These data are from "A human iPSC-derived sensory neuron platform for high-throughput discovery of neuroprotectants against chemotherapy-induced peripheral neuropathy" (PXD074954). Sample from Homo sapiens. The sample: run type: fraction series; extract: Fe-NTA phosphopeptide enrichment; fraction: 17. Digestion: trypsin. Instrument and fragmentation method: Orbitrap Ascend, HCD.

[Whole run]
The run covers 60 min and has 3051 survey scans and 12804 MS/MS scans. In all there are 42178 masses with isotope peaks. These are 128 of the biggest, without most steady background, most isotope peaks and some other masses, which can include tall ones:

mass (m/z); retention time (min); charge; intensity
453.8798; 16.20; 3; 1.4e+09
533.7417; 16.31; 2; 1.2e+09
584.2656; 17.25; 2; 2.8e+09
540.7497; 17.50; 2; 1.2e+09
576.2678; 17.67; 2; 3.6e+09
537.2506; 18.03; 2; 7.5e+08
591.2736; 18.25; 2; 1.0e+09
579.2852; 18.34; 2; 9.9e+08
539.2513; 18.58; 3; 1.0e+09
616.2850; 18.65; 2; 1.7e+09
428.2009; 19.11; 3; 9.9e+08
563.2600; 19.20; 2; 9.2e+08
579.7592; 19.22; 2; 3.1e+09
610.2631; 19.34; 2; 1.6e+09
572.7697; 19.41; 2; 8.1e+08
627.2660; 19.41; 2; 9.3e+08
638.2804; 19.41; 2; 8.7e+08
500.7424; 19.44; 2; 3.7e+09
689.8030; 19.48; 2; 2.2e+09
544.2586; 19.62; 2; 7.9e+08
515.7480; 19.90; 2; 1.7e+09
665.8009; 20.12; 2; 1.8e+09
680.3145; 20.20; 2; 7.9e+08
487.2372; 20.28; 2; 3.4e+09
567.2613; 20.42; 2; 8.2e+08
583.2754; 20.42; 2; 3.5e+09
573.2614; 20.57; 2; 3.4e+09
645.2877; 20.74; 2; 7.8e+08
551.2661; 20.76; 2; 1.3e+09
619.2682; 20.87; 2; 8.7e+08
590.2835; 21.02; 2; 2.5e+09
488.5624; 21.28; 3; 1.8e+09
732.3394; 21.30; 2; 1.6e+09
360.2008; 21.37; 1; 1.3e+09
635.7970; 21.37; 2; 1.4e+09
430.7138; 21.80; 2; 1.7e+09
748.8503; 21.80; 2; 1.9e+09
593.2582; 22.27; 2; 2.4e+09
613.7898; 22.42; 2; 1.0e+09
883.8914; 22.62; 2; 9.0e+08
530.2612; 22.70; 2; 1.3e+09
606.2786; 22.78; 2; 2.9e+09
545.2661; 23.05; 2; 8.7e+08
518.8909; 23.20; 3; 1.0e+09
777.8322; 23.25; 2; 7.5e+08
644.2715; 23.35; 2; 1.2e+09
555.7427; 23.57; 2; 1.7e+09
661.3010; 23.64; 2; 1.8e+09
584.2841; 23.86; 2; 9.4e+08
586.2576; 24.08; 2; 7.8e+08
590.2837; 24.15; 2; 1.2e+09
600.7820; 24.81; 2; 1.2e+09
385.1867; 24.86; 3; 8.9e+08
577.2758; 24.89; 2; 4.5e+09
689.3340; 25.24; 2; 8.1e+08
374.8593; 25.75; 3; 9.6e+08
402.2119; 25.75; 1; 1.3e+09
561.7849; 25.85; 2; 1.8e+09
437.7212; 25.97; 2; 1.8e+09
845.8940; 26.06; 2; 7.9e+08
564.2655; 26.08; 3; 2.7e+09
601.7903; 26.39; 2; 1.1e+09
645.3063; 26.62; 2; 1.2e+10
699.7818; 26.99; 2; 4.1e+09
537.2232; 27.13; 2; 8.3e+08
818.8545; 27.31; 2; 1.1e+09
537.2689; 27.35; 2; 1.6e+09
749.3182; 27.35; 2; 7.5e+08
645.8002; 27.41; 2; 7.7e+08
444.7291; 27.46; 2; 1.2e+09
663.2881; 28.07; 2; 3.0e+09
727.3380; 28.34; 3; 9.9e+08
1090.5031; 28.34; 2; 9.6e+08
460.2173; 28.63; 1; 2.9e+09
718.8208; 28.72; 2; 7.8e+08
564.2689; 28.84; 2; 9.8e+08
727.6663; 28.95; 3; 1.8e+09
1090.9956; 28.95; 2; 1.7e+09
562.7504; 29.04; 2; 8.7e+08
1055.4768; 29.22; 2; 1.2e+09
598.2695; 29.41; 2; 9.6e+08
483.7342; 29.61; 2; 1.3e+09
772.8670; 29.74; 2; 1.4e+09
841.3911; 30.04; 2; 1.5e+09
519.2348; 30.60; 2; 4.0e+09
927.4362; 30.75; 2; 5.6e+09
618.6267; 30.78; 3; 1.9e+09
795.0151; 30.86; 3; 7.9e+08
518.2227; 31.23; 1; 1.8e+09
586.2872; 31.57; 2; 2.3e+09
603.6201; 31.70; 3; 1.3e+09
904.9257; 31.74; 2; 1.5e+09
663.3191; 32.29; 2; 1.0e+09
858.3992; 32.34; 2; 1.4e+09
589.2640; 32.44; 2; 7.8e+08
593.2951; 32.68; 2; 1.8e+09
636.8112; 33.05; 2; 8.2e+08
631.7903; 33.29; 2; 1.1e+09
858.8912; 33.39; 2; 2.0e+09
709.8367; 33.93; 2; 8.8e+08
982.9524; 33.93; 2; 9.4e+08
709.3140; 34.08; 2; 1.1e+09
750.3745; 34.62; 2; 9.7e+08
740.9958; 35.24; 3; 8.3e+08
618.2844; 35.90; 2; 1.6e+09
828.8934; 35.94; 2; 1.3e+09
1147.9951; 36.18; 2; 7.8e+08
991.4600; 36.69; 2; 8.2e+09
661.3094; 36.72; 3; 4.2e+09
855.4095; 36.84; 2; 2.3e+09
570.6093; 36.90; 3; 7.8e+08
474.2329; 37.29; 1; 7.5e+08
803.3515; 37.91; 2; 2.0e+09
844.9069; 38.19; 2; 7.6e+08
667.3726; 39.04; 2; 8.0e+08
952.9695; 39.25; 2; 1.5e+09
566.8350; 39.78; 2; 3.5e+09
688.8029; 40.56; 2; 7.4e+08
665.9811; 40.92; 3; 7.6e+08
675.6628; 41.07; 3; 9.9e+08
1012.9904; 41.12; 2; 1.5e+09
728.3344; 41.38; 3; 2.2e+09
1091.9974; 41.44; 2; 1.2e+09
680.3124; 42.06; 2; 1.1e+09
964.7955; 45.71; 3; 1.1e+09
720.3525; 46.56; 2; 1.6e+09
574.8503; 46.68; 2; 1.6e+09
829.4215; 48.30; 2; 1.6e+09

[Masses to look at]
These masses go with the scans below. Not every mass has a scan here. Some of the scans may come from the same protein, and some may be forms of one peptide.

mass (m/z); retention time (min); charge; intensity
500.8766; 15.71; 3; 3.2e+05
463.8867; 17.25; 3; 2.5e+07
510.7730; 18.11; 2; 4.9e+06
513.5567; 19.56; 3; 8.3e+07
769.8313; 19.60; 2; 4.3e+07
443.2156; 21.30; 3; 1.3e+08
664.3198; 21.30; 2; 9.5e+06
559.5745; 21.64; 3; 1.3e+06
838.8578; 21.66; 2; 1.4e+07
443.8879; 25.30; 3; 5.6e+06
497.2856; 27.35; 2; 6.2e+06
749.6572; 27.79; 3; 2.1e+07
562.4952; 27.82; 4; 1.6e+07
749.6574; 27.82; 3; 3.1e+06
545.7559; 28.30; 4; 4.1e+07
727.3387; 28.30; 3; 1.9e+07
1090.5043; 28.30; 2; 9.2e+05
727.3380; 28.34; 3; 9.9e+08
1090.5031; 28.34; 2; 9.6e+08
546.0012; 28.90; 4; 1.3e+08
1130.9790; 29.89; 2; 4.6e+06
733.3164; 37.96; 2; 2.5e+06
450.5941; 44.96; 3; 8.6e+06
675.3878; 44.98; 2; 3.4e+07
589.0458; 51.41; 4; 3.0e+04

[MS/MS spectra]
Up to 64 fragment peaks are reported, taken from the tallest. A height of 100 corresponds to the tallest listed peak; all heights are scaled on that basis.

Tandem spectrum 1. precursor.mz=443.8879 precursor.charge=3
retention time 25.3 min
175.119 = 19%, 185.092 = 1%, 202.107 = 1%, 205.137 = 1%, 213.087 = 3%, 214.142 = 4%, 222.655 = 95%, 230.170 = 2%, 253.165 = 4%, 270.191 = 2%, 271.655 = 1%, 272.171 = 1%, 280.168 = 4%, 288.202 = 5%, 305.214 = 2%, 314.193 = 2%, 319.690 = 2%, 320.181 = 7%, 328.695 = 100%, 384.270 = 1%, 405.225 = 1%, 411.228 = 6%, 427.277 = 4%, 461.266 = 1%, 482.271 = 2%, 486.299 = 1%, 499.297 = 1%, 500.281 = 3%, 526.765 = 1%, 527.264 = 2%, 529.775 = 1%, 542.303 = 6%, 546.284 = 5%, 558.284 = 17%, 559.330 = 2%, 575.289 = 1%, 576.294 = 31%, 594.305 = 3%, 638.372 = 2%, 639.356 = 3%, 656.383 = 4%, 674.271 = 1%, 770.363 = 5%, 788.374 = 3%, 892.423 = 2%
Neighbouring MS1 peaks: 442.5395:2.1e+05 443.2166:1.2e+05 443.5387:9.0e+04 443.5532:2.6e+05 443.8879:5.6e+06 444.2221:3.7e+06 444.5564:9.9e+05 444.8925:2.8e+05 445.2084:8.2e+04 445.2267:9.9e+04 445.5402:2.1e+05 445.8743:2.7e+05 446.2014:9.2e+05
Matched peaks:
- 175.119: y(1) +R
- 222.655: y(3)++ +LR
- 559.330: y(4) +D
- 280.168: y(4)++
- 656.383: y(5) +P
- 328.695: y(5)++
- 674.271: b(3) +(tmtpro)-S(ph)SD
- 314.193: y(2)-NH3
- 427.277: y(3)-NH3
- 214.142: y(3)-NH3++
- 542.303: y(4)-NH3
- 271.655: y(4)-NH3++
- 638.372: y(5)-H2O
- 639.356: y(5)-NH3
- 319.690: y(5)-H2O++
- 320.181: y(5)-NH3++
- 461.266: b(2)-H3PO4
- 576.294: b(3)-H3PO4
- 788.374: b(5)-H3PO4
- 411.228: precursor-H3PO4+++
- 185.092: int(DP-CO)
- 213.087: int(DP)
- 270.191: int(LR)
- 482.271: int(PDLR)
- 305.214: tag ion
Suggested sequence: (tmtpro)-S(ph)SDPDLRR 55%; or (tmtpro)-SS(ph)DPDLRR 40%
Protein: Zinc finger C3H1 domain-containing protein (ZFC3H1, O60293)

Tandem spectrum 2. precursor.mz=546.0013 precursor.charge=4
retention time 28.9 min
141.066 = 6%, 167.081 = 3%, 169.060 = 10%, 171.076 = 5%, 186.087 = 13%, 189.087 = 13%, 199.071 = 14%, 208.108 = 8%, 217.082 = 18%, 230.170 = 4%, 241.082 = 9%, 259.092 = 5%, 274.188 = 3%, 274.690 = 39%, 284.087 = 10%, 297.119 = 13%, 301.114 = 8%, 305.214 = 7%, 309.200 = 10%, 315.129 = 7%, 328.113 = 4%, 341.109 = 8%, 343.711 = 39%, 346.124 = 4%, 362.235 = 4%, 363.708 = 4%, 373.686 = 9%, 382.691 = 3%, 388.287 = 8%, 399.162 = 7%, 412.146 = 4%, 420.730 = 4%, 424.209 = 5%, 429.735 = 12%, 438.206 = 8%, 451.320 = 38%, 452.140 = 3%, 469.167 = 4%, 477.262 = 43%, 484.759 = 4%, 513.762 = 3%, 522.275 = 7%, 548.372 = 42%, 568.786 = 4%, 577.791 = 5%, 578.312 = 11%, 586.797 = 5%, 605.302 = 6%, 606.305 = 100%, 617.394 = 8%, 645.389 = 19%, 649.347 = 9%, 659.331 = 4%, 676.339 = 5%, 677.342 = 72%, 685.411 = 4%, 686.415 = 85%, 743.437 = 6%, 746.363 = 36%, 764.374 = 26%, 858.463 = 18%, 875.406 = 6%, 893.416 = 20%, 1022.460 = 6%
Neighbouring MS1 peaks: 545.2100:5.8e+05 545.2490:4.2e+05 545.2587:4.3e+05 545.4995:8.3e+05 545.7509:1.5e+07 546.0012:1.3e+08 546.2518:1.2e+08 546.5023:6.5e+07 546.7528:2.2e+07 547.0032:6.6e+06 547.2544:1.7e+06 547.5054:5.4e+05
Matched peaks:
- 451.320: y(1) +K(tmtpro)
- 548.372: y(2) +P
- 274.690: y(2)++
- 362.235: b(1) +(tmtpro)-G
- 477.262: b(2) +D
- 606.305: b(3) +E
- 677.342: b(4) +A
- 764.374: b(5) +S
- 893.416: b(6) +E
- 1022.460: b(7) +E
- 617.394: y(3)-H2O
- 309.200: y(3)-H2O++
- 659.331: b(4)-H2O
- 746.363: b(5)-H2O
- 875.406: b(6)-H2O
- 578.312: a(3)
- 649.347: a(4)
- 186.087: int(GQ)
- 189.087: int(SE-CO)
- 199.071: int(SE-H2O)
- 217.082: int(SE)
- 241.082: int(EE-H2O)
- 259.092: int(EE)
- 297.119: int(EGQ-H2O)
- 301.114: int(GQN(deam))
- 315.129: int(EGQ)
- 328.113: int(SEE-H2O)
- 346.124: int(SEE)
- 305.214: tag ion
Suggested sequence: (tmtpro)-GDEASEEGQN(deam)GS(ph)SPK(tmtpro) 75%; or (tmtpro)-GDEASEEGQNGSS(ph)PK(tmtpro) via the M+1 peak 10%
Protein: Alpha-adducin (ADD1, P35611)

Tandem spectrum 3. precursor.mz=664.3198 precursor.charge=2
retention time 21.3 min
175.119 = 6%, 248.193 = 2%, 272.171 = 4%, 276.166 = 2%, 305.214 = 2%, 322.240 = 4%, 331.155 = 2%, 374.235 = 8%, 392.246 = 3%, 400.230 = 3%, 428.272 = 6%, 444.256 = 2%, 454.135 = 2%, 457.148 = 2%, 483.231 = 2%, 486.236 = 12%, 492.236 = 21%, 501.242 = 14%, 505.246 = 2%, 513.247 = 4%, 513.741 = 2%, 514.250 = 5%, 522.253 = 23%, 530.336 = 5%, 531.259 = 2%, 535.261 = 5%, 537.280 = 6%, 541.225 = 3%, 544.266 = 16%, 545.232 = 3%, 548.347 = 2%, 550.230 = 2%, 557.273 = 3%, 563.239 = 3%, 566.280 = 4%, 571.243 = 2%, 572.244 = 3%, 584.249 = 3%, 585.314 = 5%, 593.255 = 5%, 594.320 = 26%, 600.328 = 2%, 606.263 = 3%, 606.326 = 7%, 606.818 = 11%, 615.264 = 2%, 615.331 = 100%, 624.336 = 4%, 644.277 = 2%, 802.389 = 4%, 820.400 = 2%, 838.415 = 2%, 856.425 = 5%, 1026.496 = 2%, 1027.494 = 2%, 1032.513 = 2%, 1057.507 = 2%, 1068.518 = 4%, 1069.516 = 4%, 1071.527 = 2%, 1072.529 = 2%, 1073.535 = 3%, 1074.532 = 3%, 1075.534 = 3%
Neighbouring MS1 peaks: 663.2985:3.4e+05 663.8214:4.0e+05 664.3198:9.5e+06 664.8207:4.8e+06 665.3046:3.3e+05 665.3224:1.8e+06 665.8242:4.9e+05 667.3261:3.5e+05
Matched peaks:
- 175.119: y(1) +R
- 272.171: y(2) +P
- 428.272: y(3) +R
- 856.425: y(7)
- 838.415: y(7)-H2O
- 600.328: b(3)-H3PO4
- 802.389: b(5)-H3PO4
- 615.331: precursor-H3PO4++
- 305.214: tag ion
Suggested sequence: (tmtpro)-S(ph)PESDRPR 80%; or (tmtpro)-SPES(ph)DRPR 15%
Protein: RNA-binding protein 15 (RBM15, Q96T37)

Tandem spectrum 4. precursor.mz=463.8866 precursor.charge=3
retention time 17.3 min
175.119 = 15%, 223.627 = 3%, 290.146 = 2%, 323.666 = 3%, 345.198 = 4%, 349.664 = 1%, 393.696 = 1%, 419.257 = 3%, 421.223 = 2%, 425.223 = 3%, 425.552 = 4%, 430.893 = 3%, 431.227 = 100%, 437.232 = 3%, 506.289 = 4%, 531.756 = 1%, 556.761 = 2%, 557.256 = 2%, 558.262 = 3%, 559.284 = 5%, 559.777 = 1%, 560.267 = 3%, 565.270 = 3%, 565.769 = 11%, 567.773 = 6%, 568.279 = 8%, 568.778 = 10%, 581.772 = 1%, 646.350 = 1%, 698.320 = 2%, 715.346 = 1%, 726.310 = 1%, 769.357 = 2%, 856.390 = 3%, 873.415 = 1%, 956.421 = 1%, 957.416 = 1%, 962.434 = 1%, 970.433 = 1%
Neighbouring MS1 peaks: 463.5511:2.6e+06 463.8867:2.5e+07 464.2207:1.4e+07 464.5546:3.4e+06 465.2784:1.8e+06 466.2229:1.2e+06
Matched peaks:
- 175.119: y(1) +R
- 290.146: y(2) +D
- 223.627: y(3)++ +R
- 323.666: y(5)++ +AE
- 419.257: b(1) +(tmtpro)-N
- 506.289: b(2) +S
- 558.262: y(4)-NH3
- 715.346: y(6)-H3PO4
- 393.696: y(7)-H3PO4++
- 873.415: y(8)-H3PO4
- 646.350: b(4)-H3PO4
- 726.310: b(4)-H2O
- 559.284: b(8)-H3PO4++
- 431.227: precursor-H3PO4+++
Suggested sequence: (tmtpro)-NSAS(ph)AERDR 98%
Protein: RNA-binding protein 15 (RBM15, Q96T37)

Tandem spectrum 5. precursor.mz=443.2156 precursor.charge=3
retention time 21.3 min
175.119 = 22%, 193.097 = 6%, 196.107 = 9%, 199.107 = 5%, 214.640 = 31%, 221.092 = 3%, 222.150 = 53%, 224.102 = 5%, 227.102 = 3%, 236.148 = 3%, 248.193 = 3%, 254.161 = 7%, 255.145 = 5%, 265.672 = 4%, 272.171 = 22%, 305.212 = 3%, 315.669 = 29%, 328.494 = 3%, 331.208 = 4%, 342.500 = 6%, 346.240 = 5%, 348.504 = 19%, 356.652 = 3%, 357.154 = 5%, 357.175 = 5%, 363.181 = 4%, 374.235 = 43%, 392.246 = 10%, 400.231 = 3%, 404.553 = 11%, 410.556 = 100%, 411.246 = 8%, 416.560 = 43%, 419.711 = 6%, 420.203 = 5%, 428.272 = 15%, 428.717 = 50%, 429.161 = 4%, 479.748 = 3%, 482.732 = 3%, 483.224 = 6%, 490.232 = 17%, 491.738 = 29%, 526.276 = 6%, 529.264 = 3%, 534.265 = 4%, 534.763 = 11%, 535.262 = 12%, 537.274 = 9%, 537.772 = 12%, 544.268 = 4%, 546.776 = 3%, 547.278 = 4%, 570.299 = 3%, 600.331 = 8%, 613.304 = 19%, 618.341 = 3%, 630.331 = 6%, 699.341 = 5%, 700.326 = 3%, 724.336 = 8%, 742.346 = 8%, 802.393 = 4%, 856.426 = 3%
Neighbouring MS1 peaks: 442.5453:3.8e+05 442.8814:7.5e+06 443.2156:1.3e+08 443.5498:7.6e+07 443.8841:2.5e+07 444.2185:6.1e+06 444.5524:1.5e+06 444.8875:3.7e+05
Matched peaks:
- 175.119: y(1) +R
- 272.171: y(2) +P
- 428.272: y(3) +R
- 214.640: y(3)++
- 630.331: y(5) +SD
- 315.669: y(5)++
- 856.426: y(7) +PE
- 428.717: y(7)++
- 254.161: y(2)-H2O
- 255.145: y(2)-NH3
- 411.246: y(3)-NH3
- 526.276: y(4)-NH3
- 613.304: y(5)-NH3
- 742.346: y(6)-NH3
- 419.711: y(7)-H2O++
- 420.203: y(7)-NH3++
- 600.331: b(3)-H3PO4
- 802.393: b(5)-H3PO4
- 479.748: b(6)-H3PO4++
- 410.556: precursor-H3PO4+++
- 199.107: int(PE-CO)
- 227.102: int(PE)
- 429.161: int(PESD)
- 305.212: tag ion
Suggested sequence: (tmtpro)-S(ph)PESDRPR 99%
Protein: RNA-binding protein 15 (RBM15, Q96T37)

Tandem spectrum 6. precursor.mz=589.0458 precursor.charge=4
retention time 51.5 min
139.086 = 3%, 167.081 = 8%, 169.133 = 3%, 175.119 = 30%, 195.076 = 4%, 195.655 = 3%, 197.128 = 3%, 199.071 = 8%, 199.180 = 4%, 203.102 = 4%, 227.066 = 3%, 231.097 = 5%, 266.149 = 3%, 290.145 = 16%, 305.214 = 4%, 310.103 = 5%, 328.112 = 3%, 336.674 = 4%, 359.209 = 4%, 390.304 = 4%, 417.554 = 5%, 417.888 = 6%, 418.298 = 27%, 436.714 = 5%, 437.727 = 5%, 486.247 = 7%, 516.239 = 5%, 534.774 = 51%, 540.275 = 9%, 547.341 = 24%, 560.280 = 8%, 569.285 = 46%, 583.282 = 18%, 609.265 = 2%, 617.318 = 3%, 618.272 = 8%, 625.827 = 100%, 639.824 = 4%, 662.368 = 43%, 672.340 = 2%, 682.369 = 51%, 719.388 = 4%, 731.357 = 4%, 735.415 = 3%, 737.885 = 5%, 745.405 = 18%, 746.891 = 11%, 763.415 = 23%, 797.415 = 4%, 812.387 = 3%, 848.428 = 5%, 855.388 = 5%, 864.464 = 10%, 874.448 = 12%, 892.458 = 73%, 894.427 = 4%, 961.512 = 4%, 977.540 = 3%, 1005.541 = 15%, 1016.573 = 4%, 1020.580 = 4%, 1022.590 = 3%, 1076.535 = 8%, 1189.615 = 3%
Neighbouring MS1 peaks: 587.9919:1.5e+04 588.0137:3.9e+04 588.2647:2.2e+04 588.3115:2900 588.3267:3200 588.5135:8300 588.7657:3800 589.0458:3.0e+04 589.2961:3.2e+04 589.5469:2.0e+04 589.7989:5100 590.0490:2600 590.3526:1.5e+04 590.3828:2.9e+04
Matched peaks:
- 175.119: y(1) +R
- 290.145: y(2) +D
- 516.239: y(4) +PE
- 672.340: y(5) +R
- 336.674: y(5)++
- 436.714: y(7)++ +AE
- 486.247: y(8)++ +V
- 534.774: y(9)++ +P
- 618.272: y(10)++ +S(ph)
- 731.357: y(12)++ +II
- 418.298: b(1) +(tmtpro)-I
- 547.341: b(2) +E
- 662.368: b(3) +D
- 763.415: b(4) +T
- 892.458: b(5) +E
- 1005.541: b(6) +I
- 855.388: y(7)-NH3
- 569.285: y(10)-H3PO4++
- 609.265: y(10)-H2O++
- 625.827: y(11)-H3PO4++
- 682.369: y(12)-H3PO4++
- 746.891: y(13)-H3PO4++
- 797.415: y(14)-H3PO4++
- 745.405: b(4)-H2O
- 874.448: b(5)-H2O
- 390.304: a(1)
- 735.415: a(4)
- 864.464: a(5)
- 977.540: a(6)
- 169.133: int(PV-CO)
- 197.128: int(PV)
- 203.102: int(TE-CO)
- 231.097: int(TE)
- 305.214: tag ion
Suggested sequence: (tmtpro)-IEDTEIIS(ph)PVAERPEDR 99%
Protein: Leukemia inhibitory factor receptor (LIFR, P42702)

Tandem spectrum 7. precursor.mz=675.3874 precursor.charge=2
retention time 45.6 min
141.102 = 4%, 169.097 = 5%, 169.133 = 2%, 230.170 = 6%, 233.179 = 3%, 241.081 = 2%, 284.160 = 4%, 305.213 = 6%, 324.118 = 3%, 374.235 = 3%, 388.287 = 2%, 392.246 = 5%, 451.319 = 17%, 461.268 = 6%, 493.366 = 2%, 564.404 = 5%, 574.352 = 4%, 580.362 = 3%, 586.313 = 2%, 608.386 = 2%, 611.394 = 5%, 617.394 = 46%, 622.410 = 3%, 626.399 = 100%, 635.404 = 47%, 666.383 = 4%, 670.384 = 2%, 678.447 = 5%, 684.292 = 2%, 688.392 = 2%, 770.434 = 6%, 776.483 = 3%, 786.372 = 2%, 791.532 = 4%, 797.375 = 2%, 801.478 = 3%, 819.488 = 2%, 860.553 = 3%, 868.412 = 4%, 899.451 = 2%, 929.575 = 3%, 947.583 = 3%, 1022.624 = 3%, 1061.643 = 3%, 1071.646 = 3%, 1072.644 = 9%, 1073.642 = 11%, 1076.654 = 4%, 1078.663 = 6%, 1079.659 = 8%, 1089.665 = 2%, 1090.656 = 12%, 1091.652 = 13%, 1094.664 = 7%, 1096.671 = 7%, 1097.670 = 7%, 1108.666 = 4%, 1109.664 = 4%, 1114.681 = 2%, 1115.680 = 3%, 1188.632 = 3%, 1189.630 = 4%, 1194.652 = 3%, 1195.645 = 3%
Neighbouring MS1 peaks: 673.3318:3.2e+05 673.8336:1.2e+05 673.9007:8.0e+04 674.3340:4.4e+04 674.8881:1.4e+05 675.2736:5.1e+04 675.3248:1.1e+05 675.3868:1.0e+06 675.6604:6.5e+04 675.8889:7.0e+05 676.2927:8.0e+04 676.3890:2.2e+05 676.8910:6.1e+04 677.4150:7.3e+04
Matched peaks:
- 451.319: y(1) +K(tmtpro)
- 564.404: y(2) +L
- 791.532: y(5) +GGL
- 392.246: b(1) +(tmtpro)-S
- 786.372: b(5)
- 899.451: b(6) +L
- 860.553: y(6)-H3PO4
- 461.268: b(2)-H3PO4
- 688.392: b(5)-H3PO4
- 801.478: b(6)-H3PO4
- 626.399: precursor-H3PO4++
- 666.383: precursor-H2O++
- 305.213: tag ion
Suggested sequence: (tmtpro)-SS(ph)GGLLK(tmtpro) 85%
Protein: Isoform 2 of Potassium channel subfamily K member 17 (KCNK17, Q96T54-4)

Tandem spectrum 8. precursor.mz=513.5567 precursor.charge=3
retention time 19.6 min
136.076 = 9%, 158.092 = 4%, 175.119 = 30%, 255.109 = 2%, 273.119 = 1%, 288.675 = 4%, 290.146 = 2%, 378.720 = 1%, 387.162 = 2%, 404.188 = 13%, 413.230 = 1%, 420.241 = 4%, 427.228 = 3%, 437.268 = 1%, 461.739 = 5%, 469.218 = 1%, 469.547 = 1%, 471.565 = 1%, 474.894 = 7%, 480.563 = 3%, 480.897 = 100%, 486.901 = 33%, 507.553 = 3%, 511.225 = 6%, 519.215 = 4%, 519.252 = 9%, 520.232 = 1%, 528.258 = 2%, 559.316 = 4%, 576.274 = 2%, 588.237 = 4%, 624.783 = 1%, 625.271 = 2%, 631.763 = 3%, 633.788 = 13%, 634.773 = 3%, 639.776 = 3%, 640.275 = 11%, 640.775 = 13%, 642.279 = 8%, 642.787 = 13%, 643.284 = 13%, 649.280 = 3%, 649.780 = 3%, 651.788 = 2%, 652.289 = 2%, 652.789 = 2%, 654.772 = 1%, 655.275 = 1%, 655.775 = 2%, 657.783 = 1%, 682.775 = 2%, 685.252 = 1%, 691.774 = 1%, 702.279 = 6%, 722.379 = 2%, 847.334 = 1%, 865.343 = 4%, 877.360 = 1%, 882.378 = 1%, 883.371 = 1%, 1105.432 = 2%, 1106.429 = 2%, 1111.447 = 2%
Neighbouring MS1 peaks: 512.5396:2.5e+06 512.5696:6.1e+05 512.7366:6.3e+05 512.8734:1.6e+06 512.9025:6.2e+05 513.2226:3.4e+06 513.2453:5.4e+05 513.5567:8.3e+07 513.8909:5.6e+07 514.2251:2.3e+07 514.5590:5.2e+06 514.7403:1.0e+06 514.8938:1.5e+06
Matched peaks:
- 175.119: y(1) +R
- 290.146: y(2) +D
- 404.188: y(3) +N
- 519.215: y(4) +D
- 420.241: b(1) +(tmtpro)-D
- 288.675: b(2)++ +R
- 427.228: b(4)++ +YN
- 682.775: b(8)++
- 158.092: y(1)-NH3
- 273.119: y(2)-NH3
- 387.162: y(3)-NH3
- 588.237: y(5)-H3PO4
- 702.279: y(6)-H3PO4
- 865.343: y(7)-H3PO4
- 511.225: y(8)-H3PO4++
- 559.316: b(2)-NH3
- 722.379: b(3)-NH3
- 461.739: b(5)-H3PO4++
- 519.252: b(6)-H3PO4++
- 576.274: b(7)-H3PO4++
- 633.788: b(8)-H3PO4++
- 480.897: precursor-H3PO4+++
- 507.553: precursor-H2O+++
- 136.076: immonium Y
Suggested sequence: (tmtpro)-DRYNS(ph)DNDR 99%
Protein: RNA-binding protein 15 (RBM15, Q96T37)

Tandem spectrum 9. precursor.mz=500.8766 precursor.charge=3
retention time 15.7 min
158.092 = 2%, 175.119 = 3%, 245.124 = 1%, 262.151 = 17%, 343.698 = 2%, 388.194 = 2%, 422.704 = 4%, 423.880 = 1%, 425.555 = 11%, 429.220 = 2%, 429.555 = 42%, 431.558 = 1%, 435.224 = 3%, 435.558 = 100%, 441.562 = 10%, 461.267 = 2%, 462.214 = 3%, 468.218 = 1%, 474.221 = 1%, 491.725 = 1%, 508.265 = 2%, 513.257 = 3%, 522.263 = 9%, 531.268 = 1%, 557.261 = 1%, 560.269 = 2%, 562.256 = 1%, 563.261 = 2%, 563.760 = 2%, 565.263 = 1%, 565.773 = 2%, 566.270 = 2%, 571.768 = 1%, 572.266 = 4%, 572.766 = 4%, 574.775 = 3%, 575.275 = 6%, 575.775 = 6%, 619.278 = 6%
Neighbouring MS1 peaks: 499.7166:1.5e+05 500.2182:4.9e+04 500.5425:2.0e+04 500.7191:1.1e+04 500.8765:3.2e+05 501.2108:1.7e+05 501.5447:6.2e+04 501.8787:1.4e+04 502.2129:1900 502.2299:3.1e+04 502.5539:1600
Matched peaks:
- 175.119: y(1) +R
- 262.151: y(2) +S
- 562.256: y(6)
- 619.278: y(7) +G
- 388.194: y(8)++ +R
- 158.092: y(1)-NH3
- 245.124: y(2)-NH3
- 422.704: y(9)-H3PO4++
- 461.267: b(2)-H3PO4
- 468.218: precursor-H3PO4+++
Suggested sequence: (tmtpro)-S(ph)SS(ph)RGGGGESR 45%; or (tmtpro)-SS(ph)S(ph)RGGGGESR 45%
Protein: RNA-binding protein 15 (RBM15, Q96T37)

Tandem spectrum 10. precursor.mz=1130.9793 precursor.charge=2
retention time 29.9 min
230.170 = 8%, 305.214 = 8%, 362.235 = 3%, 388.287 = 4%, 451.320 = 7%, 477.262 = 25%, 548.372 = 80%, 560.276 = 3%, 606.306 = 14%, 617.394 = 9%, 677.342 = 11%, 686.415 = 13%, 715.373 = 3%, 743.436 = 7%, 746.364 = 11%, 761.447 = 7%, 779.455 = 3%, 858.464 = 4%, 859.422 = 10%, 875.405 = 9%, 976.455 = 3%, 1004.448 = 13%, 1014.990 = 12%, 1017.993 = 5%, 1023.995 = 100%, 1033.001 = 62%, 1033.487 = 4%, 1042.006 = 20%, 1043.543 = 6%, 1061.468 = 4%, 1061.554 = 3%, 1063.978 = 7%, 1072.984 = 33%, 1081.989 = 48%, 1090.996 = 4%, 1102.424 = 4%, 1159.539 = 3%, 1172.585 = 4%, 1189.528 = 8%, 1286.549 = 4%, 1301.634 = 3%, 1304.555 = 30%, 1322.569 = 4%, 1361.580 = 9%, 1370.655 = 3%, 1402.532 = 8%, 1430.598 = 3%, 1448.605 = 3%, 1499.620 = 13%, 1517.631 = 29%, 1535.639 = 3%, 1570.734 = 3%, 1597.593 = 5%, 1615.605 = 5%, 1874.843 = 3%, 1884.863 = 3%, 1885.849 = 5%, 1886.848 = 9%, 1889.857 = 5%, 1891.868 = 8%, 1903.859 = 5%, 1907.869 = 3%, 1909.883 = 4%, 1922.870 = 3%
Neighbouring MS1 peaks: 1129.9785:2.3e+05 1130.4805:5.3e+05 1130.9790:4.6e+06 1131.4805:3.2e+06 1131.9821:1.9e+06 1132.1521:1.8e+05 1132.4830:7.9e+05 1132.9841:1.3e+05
Matched peaks:
- 451.320: y(1) +K(tmtpro)
- 548.372: y(2) +P
- 715.373: y(3) +S(ph)
- 859.422: y(5) +GS
- 362.235: b(1) +(tmtpro)-G
- 477.262: b(2) +D
- 606.306: b(3) +E
- 677.342: b(4) +A
- 1102.424: b(7) +S(ph)EE
- 617.394: y(3)-H3PO4
- 761.447: y(5)-H3PO4
- 746.364: b(5)-H3PO4
- 875.405: b(6)-H3PO4
- 1004.448: b(7)-H3PO4
- 1061.468: b(8)-H3PO4
- 1189.528: b(9)-H3PO4
- 305.214: tag ion
Suggested sequence: (tmtpro)-GDEAS(ph)EEGQNGSS(ph)PK(tmtpro) via the M+1 peak 65%
Protein: Alpha-adducin (ADD1, P35611), if the peptide is right

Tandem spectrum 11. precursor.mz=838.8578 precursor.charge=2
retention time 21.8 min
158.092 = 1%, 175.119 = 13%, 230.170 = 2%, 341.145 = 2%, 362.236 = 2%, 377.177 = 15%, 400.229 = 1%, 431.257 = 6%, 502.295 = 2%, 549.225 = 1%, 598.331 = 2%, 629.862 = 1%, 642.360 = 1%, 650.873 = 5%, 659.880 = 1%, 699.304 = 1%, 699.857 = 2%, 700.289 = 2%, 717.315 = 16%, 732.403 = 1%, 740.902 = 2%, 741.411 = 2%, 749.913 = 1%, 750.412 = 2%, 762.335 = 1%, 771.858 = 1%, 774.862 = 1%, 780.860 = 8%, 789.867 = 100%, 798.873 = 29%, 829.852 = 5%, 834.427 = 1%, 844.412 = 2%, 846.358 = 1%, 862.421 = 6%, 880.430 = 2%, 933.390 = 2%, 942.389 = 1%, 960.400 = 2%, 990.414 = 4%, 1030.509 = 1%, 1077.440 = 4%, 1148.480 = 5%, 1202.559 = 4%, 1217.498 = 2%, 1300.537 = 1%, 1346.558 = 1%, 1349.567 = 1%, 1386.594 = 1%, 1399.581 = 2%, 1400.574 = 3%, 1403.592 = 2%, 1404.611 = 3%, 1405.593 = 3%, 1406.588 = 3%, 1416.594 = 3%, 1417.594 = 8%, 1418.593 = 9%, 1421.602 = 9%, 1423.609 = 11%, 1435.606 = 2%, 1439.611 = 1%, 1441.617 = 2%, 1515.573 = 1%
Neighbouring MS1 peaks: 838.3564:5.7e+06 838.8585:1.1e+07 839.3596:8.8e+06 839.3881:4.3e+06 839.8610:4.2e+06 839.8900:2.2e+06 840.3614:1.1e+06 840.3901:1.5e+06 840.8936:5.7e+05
Matched peaks:
- 175.119: y(1) +R
- 377.177: y(3) +SD
- 549.225: y(5) +GD
- 717.315: y(7) +PA
- 846.358: y(8) +E
- 933.390: y(9) +S
- 990.414: y(10) +G
- 1077.440: y(11) +S
- 1148.480: y(12) +A
- 362.236: b(1) +(tmtpro)-G
- 960.400: b(7)
- 1300.537: b(11)
- 158.092: y(1)-NH3
- 699.304: y(7)-H2O
- 700.289: y(7)-NH3
- 1217.498: y(13)-H3PO4
- 431.257: b(2)-H3PO4
- 502.295: b(3)-H3PO4
- 862.421: b(7)-H3PO4
- 942.389: b(7)-H2O
- 1030.509: b(9)-H3PO4
- 1202.559: b(11)-H3PO4
- 1404.611: b(13)-H3PO4
- 789.867: precursor-H3PO4++
- 829.852: precursor-H2O++
- 341.145: int(PAGD)
Suggested sequence: (tmtpro)-GS(ph)ASGSEPAGDSDR 99%
Protein: Biotin--protein ligase (HLCS, P50747)

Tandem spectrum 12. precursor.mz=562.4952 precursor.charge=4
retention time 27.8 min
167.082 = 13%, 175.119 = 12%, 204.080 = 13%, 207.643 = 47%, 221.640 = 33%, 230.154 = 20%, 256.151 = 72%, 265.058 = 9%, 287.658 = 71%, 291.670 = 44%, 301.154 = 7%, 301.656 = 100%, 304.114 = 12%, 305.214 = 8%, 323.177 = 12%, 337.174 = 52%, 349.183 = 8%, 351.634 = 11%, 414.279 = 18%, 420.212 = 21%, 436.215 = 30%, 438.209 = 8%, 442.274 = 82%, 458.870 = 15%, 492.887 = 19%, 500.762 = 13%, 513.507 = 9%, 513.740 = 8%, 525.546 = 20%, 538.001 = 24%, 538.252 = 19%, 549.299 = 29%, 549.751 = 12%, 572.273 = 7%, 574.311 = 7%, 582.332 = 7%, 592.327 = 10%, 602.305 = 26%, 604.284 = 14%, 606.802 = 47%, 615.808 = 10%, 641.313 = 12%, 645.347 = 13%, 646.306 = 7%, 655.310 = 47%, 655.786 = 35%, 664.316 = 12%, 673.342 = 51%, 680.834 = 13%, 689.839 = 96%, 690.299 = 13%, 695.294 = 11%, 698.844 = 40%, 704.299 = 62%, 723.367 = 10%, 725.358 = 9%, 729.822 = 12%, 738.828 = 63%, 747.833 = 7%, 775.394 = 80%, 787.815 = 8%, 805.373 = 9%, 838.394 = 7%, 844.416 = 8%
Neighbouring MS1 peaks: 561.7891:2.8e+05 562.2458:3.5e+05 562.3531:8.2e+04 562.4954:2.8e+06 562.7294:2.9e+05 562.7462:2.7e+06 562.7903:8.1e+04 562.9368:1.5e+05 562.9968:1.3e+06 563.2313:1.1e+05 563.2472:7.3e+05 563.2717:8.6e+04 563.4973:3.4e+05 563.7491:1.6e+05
Matched peaks:
- 175.119: y(1) +R
- 349.183: y(3) +SS
- 436.215: y(4) +S
- 549.299: y(5) +L
- 775.394: y(7) +PE
- 549.751: y(9)++ +RS(ph)
- 655.786: y(11)++ +PD
- 787.815: y(13)++ +PS(ph)
- 525.546: y(13)+++
- 442.274: b(1) +(tmtpro)-H
- 221.640: b(1)++
- 602.305: b(2) +C(cam)
- 301.656: b(2)++
- 673.342: b(3) +A
- 337.174: b(3)++
- 844.416: y(8)-H3PO4
- 500.762: y(9)-H3PO4++
- 606.802: y(11)-H3PO4++
- 690.299: y(12)-H3PO4++
- 738.828: y(13)-H3PO4++
- 420.212: b(5)-H3PO4++
- 414.279: a(1)
- 574.311: a(2)
- 645.347: a(3)
- 538.001: precursor-H3PO4++++
- 265.058: int(PS(ph))
- 305.214: tag ion
- 538.252: precursor-H3PO4++++ 13C
Suggested sequence: (tmtpro)-HC(cam)APS(ph)PDRS(ph)PELSSSR 99%
Protein: RNA-binding protein 15 (RBM15, Q96T37)

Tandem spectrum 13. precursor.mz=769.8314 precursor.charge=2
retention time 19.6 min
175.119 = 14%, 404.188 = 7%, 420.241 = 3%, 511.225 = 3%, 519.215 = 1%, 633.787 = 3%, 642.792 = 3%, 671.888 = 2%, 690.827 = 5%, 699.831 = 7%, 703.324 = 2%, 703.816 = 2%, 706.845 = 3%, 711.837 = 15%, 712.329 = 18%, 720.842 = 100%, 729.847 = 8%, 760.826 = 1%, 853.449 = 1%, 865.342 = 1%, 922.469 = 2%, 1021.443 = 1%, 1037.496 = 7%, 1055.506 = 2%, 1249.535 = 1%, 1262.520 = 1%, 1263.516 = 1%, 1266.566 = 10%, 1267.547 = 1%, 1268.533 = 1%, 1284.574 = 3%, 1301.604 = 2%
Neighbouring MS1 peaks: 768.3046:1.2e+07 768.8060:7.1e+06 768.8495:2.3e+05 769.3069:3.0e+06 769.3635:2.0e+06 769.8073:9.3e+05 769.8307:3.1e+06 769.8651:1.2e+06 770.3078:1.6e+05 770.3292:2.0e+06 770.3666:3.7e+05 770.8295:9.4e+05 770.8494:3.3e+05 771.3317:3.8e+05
Same neutral mass as scan 8, at another charge and at about the same time. The peaks in common include scan 8's b(1), y(1), y(3) and y(4).
Matched peaks:
- 175.119: y(1) +R
- 404.188: y(3) +ND
- 519.215: y(4) +D
- 420.241: b(1) +(tmtpro)-D
- 853.449: b(4) +RYN
- 865.342: y(7)-H3PO4
- 1021.443: y(8)-H3PO4
- 511.225: y(8)-H3PO4++
- 922.469: b(5)-H3PO4
- 1037.496: b(6)-H3PO4
- 1266.566: b(8)-H3PO4
- 633.787: b(8)-H3PO4++
- 720.842: precursor-H3PO4++
- 760.826: precursor-H2O++
Suggested sequence: (tmtpro)-DRYNS(ph)DNDR 99%
Protein: RNA-binding protein 15 (RBM15, Q96T37)

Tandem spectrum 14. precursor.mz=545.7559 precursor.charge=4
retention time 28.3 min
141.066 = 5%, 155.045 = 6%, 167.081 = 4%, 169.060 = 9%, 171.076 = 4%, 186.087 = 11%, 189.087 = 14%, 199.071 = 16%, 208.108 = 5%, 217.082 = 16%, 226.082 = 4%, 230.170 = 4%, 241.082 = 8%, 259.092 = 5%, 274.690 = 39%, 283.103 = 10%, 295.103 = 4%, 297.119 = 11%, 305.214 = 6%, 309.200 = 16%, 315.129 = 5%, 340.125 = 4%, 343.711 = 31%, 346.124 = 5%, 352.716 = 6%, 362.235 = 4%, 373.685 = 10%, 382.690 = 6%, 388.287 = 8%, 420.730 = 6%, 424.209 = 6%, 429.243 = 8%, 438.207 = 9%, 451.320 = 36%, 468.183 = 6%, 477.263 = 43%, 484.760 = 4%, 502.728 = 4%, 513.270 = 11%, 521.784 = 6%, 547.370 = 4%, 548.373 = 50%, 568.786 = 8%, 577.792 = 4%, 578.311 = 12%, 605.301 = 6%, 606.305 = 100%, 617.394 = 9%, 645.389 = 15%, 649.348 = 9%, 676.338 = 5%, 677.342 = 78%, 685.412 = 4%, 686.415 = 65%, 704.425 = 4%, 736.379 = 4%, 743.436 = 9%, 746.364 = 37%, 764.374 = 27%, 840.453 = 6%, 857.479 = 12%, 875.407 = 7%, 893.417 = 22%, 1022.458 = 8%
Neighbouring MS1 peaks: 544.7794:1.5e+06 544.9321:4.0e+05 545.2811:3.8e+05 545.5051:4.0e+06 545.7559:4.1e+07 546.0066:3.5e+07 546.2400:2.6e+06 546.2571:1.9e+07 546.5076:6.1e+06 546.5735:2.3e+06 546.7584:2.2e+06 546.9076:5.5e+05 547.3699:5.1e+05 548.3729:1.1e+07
Matched peaks:
- 451.320: y(1) +K(tmtpro)
- 548.373: y(2) +P
- 274.690: y(2)++
- 362.235: b(1) +(tmtpro)-G
- 477.263: b(2) +D
- 606.305: b(3) +E
- 677.342: b(4) +A
- 764.374: b(5) +S
- 893.417: b(6) +E
- 1022.458: b(7) +E
- 617.394: y(3)-H3PO4
- 309.200: y(3)-H3PO4++
- 704.425: y(4)-H3PO4
- 352.716: y(4)-H3PO4++
- 746.364: b(5)-H2O
- 875.407: b(6)-H2O
- 578.311: a(3)
- 649.348: a(4)
- 736.379: a(5)
- 186.087: int(GQ)
- 189.087: int(SE-CO)
- 199.071: int(SE-H2O)
- 217.082: int(SE)
- 241.082: int(EE-H2O)
- 259.092: int(EE)
- 297.119: int(EGQ-H2O)
- 315.129: int(EGQ)
- 346.124: int(SEE)
- 305.214: tag ion
Suggested sequence: (tmtpro)-GDEASEEGQNGSS(ph)PK(tmtpro) 99%
Protein: Alpha-adducin (ADD1, P35611)

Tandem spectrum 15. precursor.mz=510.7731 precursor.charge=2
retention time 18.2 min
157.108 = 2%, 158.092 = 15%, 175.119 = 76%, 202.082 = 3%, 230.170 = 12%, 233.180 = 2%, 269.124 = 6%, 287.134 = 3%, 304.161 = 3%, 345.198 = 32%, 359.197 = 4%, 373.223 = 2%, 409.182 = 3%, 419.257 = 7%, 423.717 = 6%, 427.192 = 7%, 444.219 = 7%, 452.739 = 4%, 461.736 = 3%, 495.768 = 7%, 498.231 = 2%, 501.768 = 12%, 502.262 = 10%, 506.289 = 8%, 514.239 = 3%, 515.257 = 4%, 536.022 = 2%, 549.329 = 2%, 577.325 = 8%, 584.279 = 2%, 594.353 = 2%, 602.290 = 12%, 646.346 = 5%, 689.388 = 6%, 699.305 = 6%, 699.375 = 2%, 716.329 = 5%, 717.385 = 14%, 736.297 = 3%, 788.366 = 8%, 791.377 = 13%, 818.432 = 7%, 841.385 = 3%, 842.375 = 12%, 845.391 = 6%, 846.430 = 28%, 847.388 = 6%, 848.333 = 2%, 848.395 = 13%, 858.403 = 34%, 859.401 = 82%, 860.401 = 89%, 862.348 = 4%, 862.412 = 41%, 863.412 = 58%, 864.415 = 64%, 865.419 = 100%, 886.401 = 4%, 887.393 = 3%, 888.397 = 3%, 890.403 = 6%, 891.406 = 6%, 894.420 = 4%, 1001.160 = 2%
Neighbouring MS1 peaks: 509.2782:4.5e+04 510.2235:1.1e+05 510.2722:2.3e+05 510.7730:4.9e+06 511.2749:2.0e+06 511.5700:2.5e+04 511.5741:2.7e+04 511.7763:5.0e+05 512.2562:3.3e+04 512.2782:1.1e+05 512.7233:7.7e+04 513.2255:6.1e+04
Compared with scan 4, this peptide measures about 369.11 Da lighter. Recurring here: scan 4's b(1), b(2) and y(1).
Matched peaks:
- 175.119: y(1) +R
- 304.161: y(2) +E
- 444.219: y(4) +S(-h2o)A
- 515.257: y(5) +A
- 602.290: y(6) +S
- 419.257: b(1) +(tmtpro)-N
- 506.289: b(2) +S
- 577.325: b(3) +A
- 646.346: b(4) +S(-h2o)
- 717.385: b(5) +A
- 846.430: b(6) +E
- 157.108: y(1)-H2O
- 158.092: y(1)-NH3
- 287.134: y(2)-NH3
- 427.192: y(4)-NH3
- 498.231: y(5)-NH3
- 584.279: y(6)-H2O
- 699.375: b(5)-H2O
- 549.329: a(3)
- 689.388: a(5)
- 818.432: a(6)
- 501.768: precursor-H2O++
- 502.262: precursor-NH3++
Suggested sequence: (tmtpro)-NSAS(-h2o)AER 90%
Protein: RNA-binding protein 15 (RBM15, Q96T37)

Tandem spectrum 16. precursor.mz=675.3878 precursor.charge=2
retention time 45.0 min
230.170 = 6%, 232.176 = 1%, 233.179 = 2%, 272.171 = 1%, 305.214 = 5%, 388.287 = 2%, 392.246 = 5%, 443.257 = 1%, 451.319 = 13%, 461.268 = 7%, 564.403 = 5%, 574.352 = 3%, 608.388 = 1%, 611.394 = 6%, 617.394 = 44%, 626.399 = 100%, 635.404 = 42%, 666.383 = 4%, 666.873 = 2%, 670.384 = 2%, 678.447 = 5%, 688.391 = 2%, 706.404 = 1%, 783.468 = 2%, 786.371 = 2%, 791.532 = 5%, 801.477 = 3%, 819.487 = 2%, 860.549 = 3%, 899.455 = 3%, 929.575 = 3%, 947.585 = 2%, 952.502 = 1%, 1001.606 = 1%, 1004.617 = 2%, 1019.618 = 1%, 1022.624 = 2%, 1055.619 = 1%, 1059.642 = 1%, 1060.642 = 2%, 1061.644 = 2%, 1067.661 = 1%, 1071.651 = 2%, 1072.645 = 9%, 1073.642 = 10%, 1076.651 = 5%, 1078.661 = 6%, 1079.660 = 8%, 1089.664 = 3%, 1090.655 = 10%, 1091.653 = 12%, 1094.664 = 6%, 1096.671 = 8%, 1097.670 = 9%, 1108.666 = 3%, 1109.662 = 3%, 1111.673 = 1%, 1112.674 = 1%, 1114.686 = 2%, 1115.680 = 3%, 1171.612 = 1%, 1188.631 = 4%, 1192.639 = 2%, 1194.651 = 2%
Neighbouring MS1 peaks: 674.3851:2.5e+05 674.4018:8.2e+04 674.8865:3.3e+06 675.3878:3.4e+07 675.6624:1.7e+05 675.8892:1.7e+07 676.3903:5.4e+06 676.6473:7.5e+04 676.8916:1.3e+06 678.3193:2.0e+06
Same precursor as scan 7. Shared peaks include scan 7's b(1), b(5), b(6), y(1), y(2) and y(5).
Matched peaks:
- 451.319: y(1) +K(tmtpro)
- 564.403: y(2) +L
- 791.532: y(5) +GGL
- 392.246: b(1) +(tmtpro)-S
- 786.371: b(5)
- 899.455: b(6) +L
- 860.549: y(6)-H3PO4
- 461.268: b(2)-H3PO4
- 688.391: b(5)-H3PO4
- 801.477: b(6)-H3PO4
- 626.399: precursor-H3PO4++
- 666.383: precursor-H2O++
- 666.873: precursor-NH3++
- 305.214: tag ion
Suggested sequence: (tmtpro)-SS(ph)GGLLK(tmtpro) 95%
Protein: Isoform 2 of Potassium channel subfamily K member 17 (KCNK17, Q96T54-4)

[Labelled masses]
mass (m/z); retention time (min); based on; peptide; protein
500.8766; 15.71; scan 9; (tmtpro)-S(ph)SS(ph)RGGGGESR (site uncertain); RBM15
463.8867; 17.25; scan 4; (tmtpro)-NSAS(ph)AERDR; RBM15
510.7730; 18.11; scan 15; (tmtpro)-NSAS(-h2o)AER; RBM15
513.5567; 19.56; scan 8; (tmtpro)-DRYNS(ph)DNDR; RBM15
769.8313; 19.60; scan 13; (tmtpro)-DRYNS(ph)DNDR; RBM15
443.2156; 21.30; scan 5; (tmtpro)-S(ph)PESDRPR; RBM15
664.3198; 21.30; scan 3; (tmtpro)-S(ph)PESDRPR (site uncertain); RBM15
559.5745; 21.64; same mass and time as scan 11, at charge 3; (tmtpro)-GS(ph)ASGSEPAGDSDR; HLCS
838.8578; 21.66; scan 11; (tmtpro)-GS(ph)ASGSEPAGDSDR; HLCS
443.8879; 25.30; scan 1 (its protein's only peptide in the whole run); (tmtpro)-S(ph)SDPDLRR (site uncertain); ZFC3H1 (rests on one peptide)
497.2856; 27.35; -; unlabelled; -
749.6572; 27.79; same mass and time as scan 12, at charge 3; (tmtpro)-HC(cam)APS(ph)PDRS(ph)PELSSSR; RBM15
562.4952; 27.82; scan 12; (tmtpro)-HC(cam)APS(ph)PDRS(ph)PELSSSR; RBM15
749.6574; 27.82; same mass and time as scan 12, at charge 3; (tmtpro)-HC(cam)APS(ph)PDRS(ph)PELSSSR; RBM15
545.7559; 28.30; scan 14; (tmtpro)-GDEASEEGQNGSS(ph)PK(tmtpro); ADD1
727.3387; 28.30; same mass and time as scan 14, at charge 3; (tmtpro)-GDEASEEGQNGSS(ph)PK(tmtpro); ADD1
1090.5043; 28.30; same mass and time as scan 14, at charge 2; (tmtpro)-GDEASEEGQNGSS(ph)PK(tmtpro); ADD1
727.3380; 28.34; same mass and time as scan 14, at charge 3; (tmtpro)-GDEASEEGQNGSS(ph)PK(tmtpro); ADD1
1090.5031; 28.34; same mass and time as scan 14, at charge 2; (tmtpro)-GDEASEEGQNGSS(ph)PK(tmtpro); ADD1
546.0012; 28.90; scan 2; (tmtpro)-GDEASEEGQN(deam)GS(ph)SPK(tmtpro) (modification uncertain); ADD1
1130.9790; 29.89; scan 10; (tmtpro)-GDEAS(ph)EEGQNGSS(ph)PK(tmtpro) via the M+1 peak (uncertain); ADD1, if the peptide is right
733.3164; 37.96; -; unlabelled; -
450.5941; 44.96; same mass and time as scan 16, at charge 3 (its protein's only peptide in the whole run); (tmtpro)-SS(ph)GGLLK(tmtpro); KCNK17 (rests on one peptide)
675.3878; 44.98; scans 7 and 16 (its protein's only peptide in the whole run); (tmtpro)-SS(ph)GGLLK(tmtpro); KCNK17 (rests on one peptide)
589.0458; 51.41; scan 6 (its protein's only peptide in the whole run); (tmtpro)-IEDTEIIS(ph)PVAERPEDR; LIFR (rests on one peptide)

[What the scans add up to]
- Scans 3, 4, 5, 8, 9, 12, 13 and 15: 6 peptides of RNA-binding protein 15 (RBM15, Q96T37). These scans cover residues 142-152, 656-663, 666-690 and 721-729 of its 977 residues.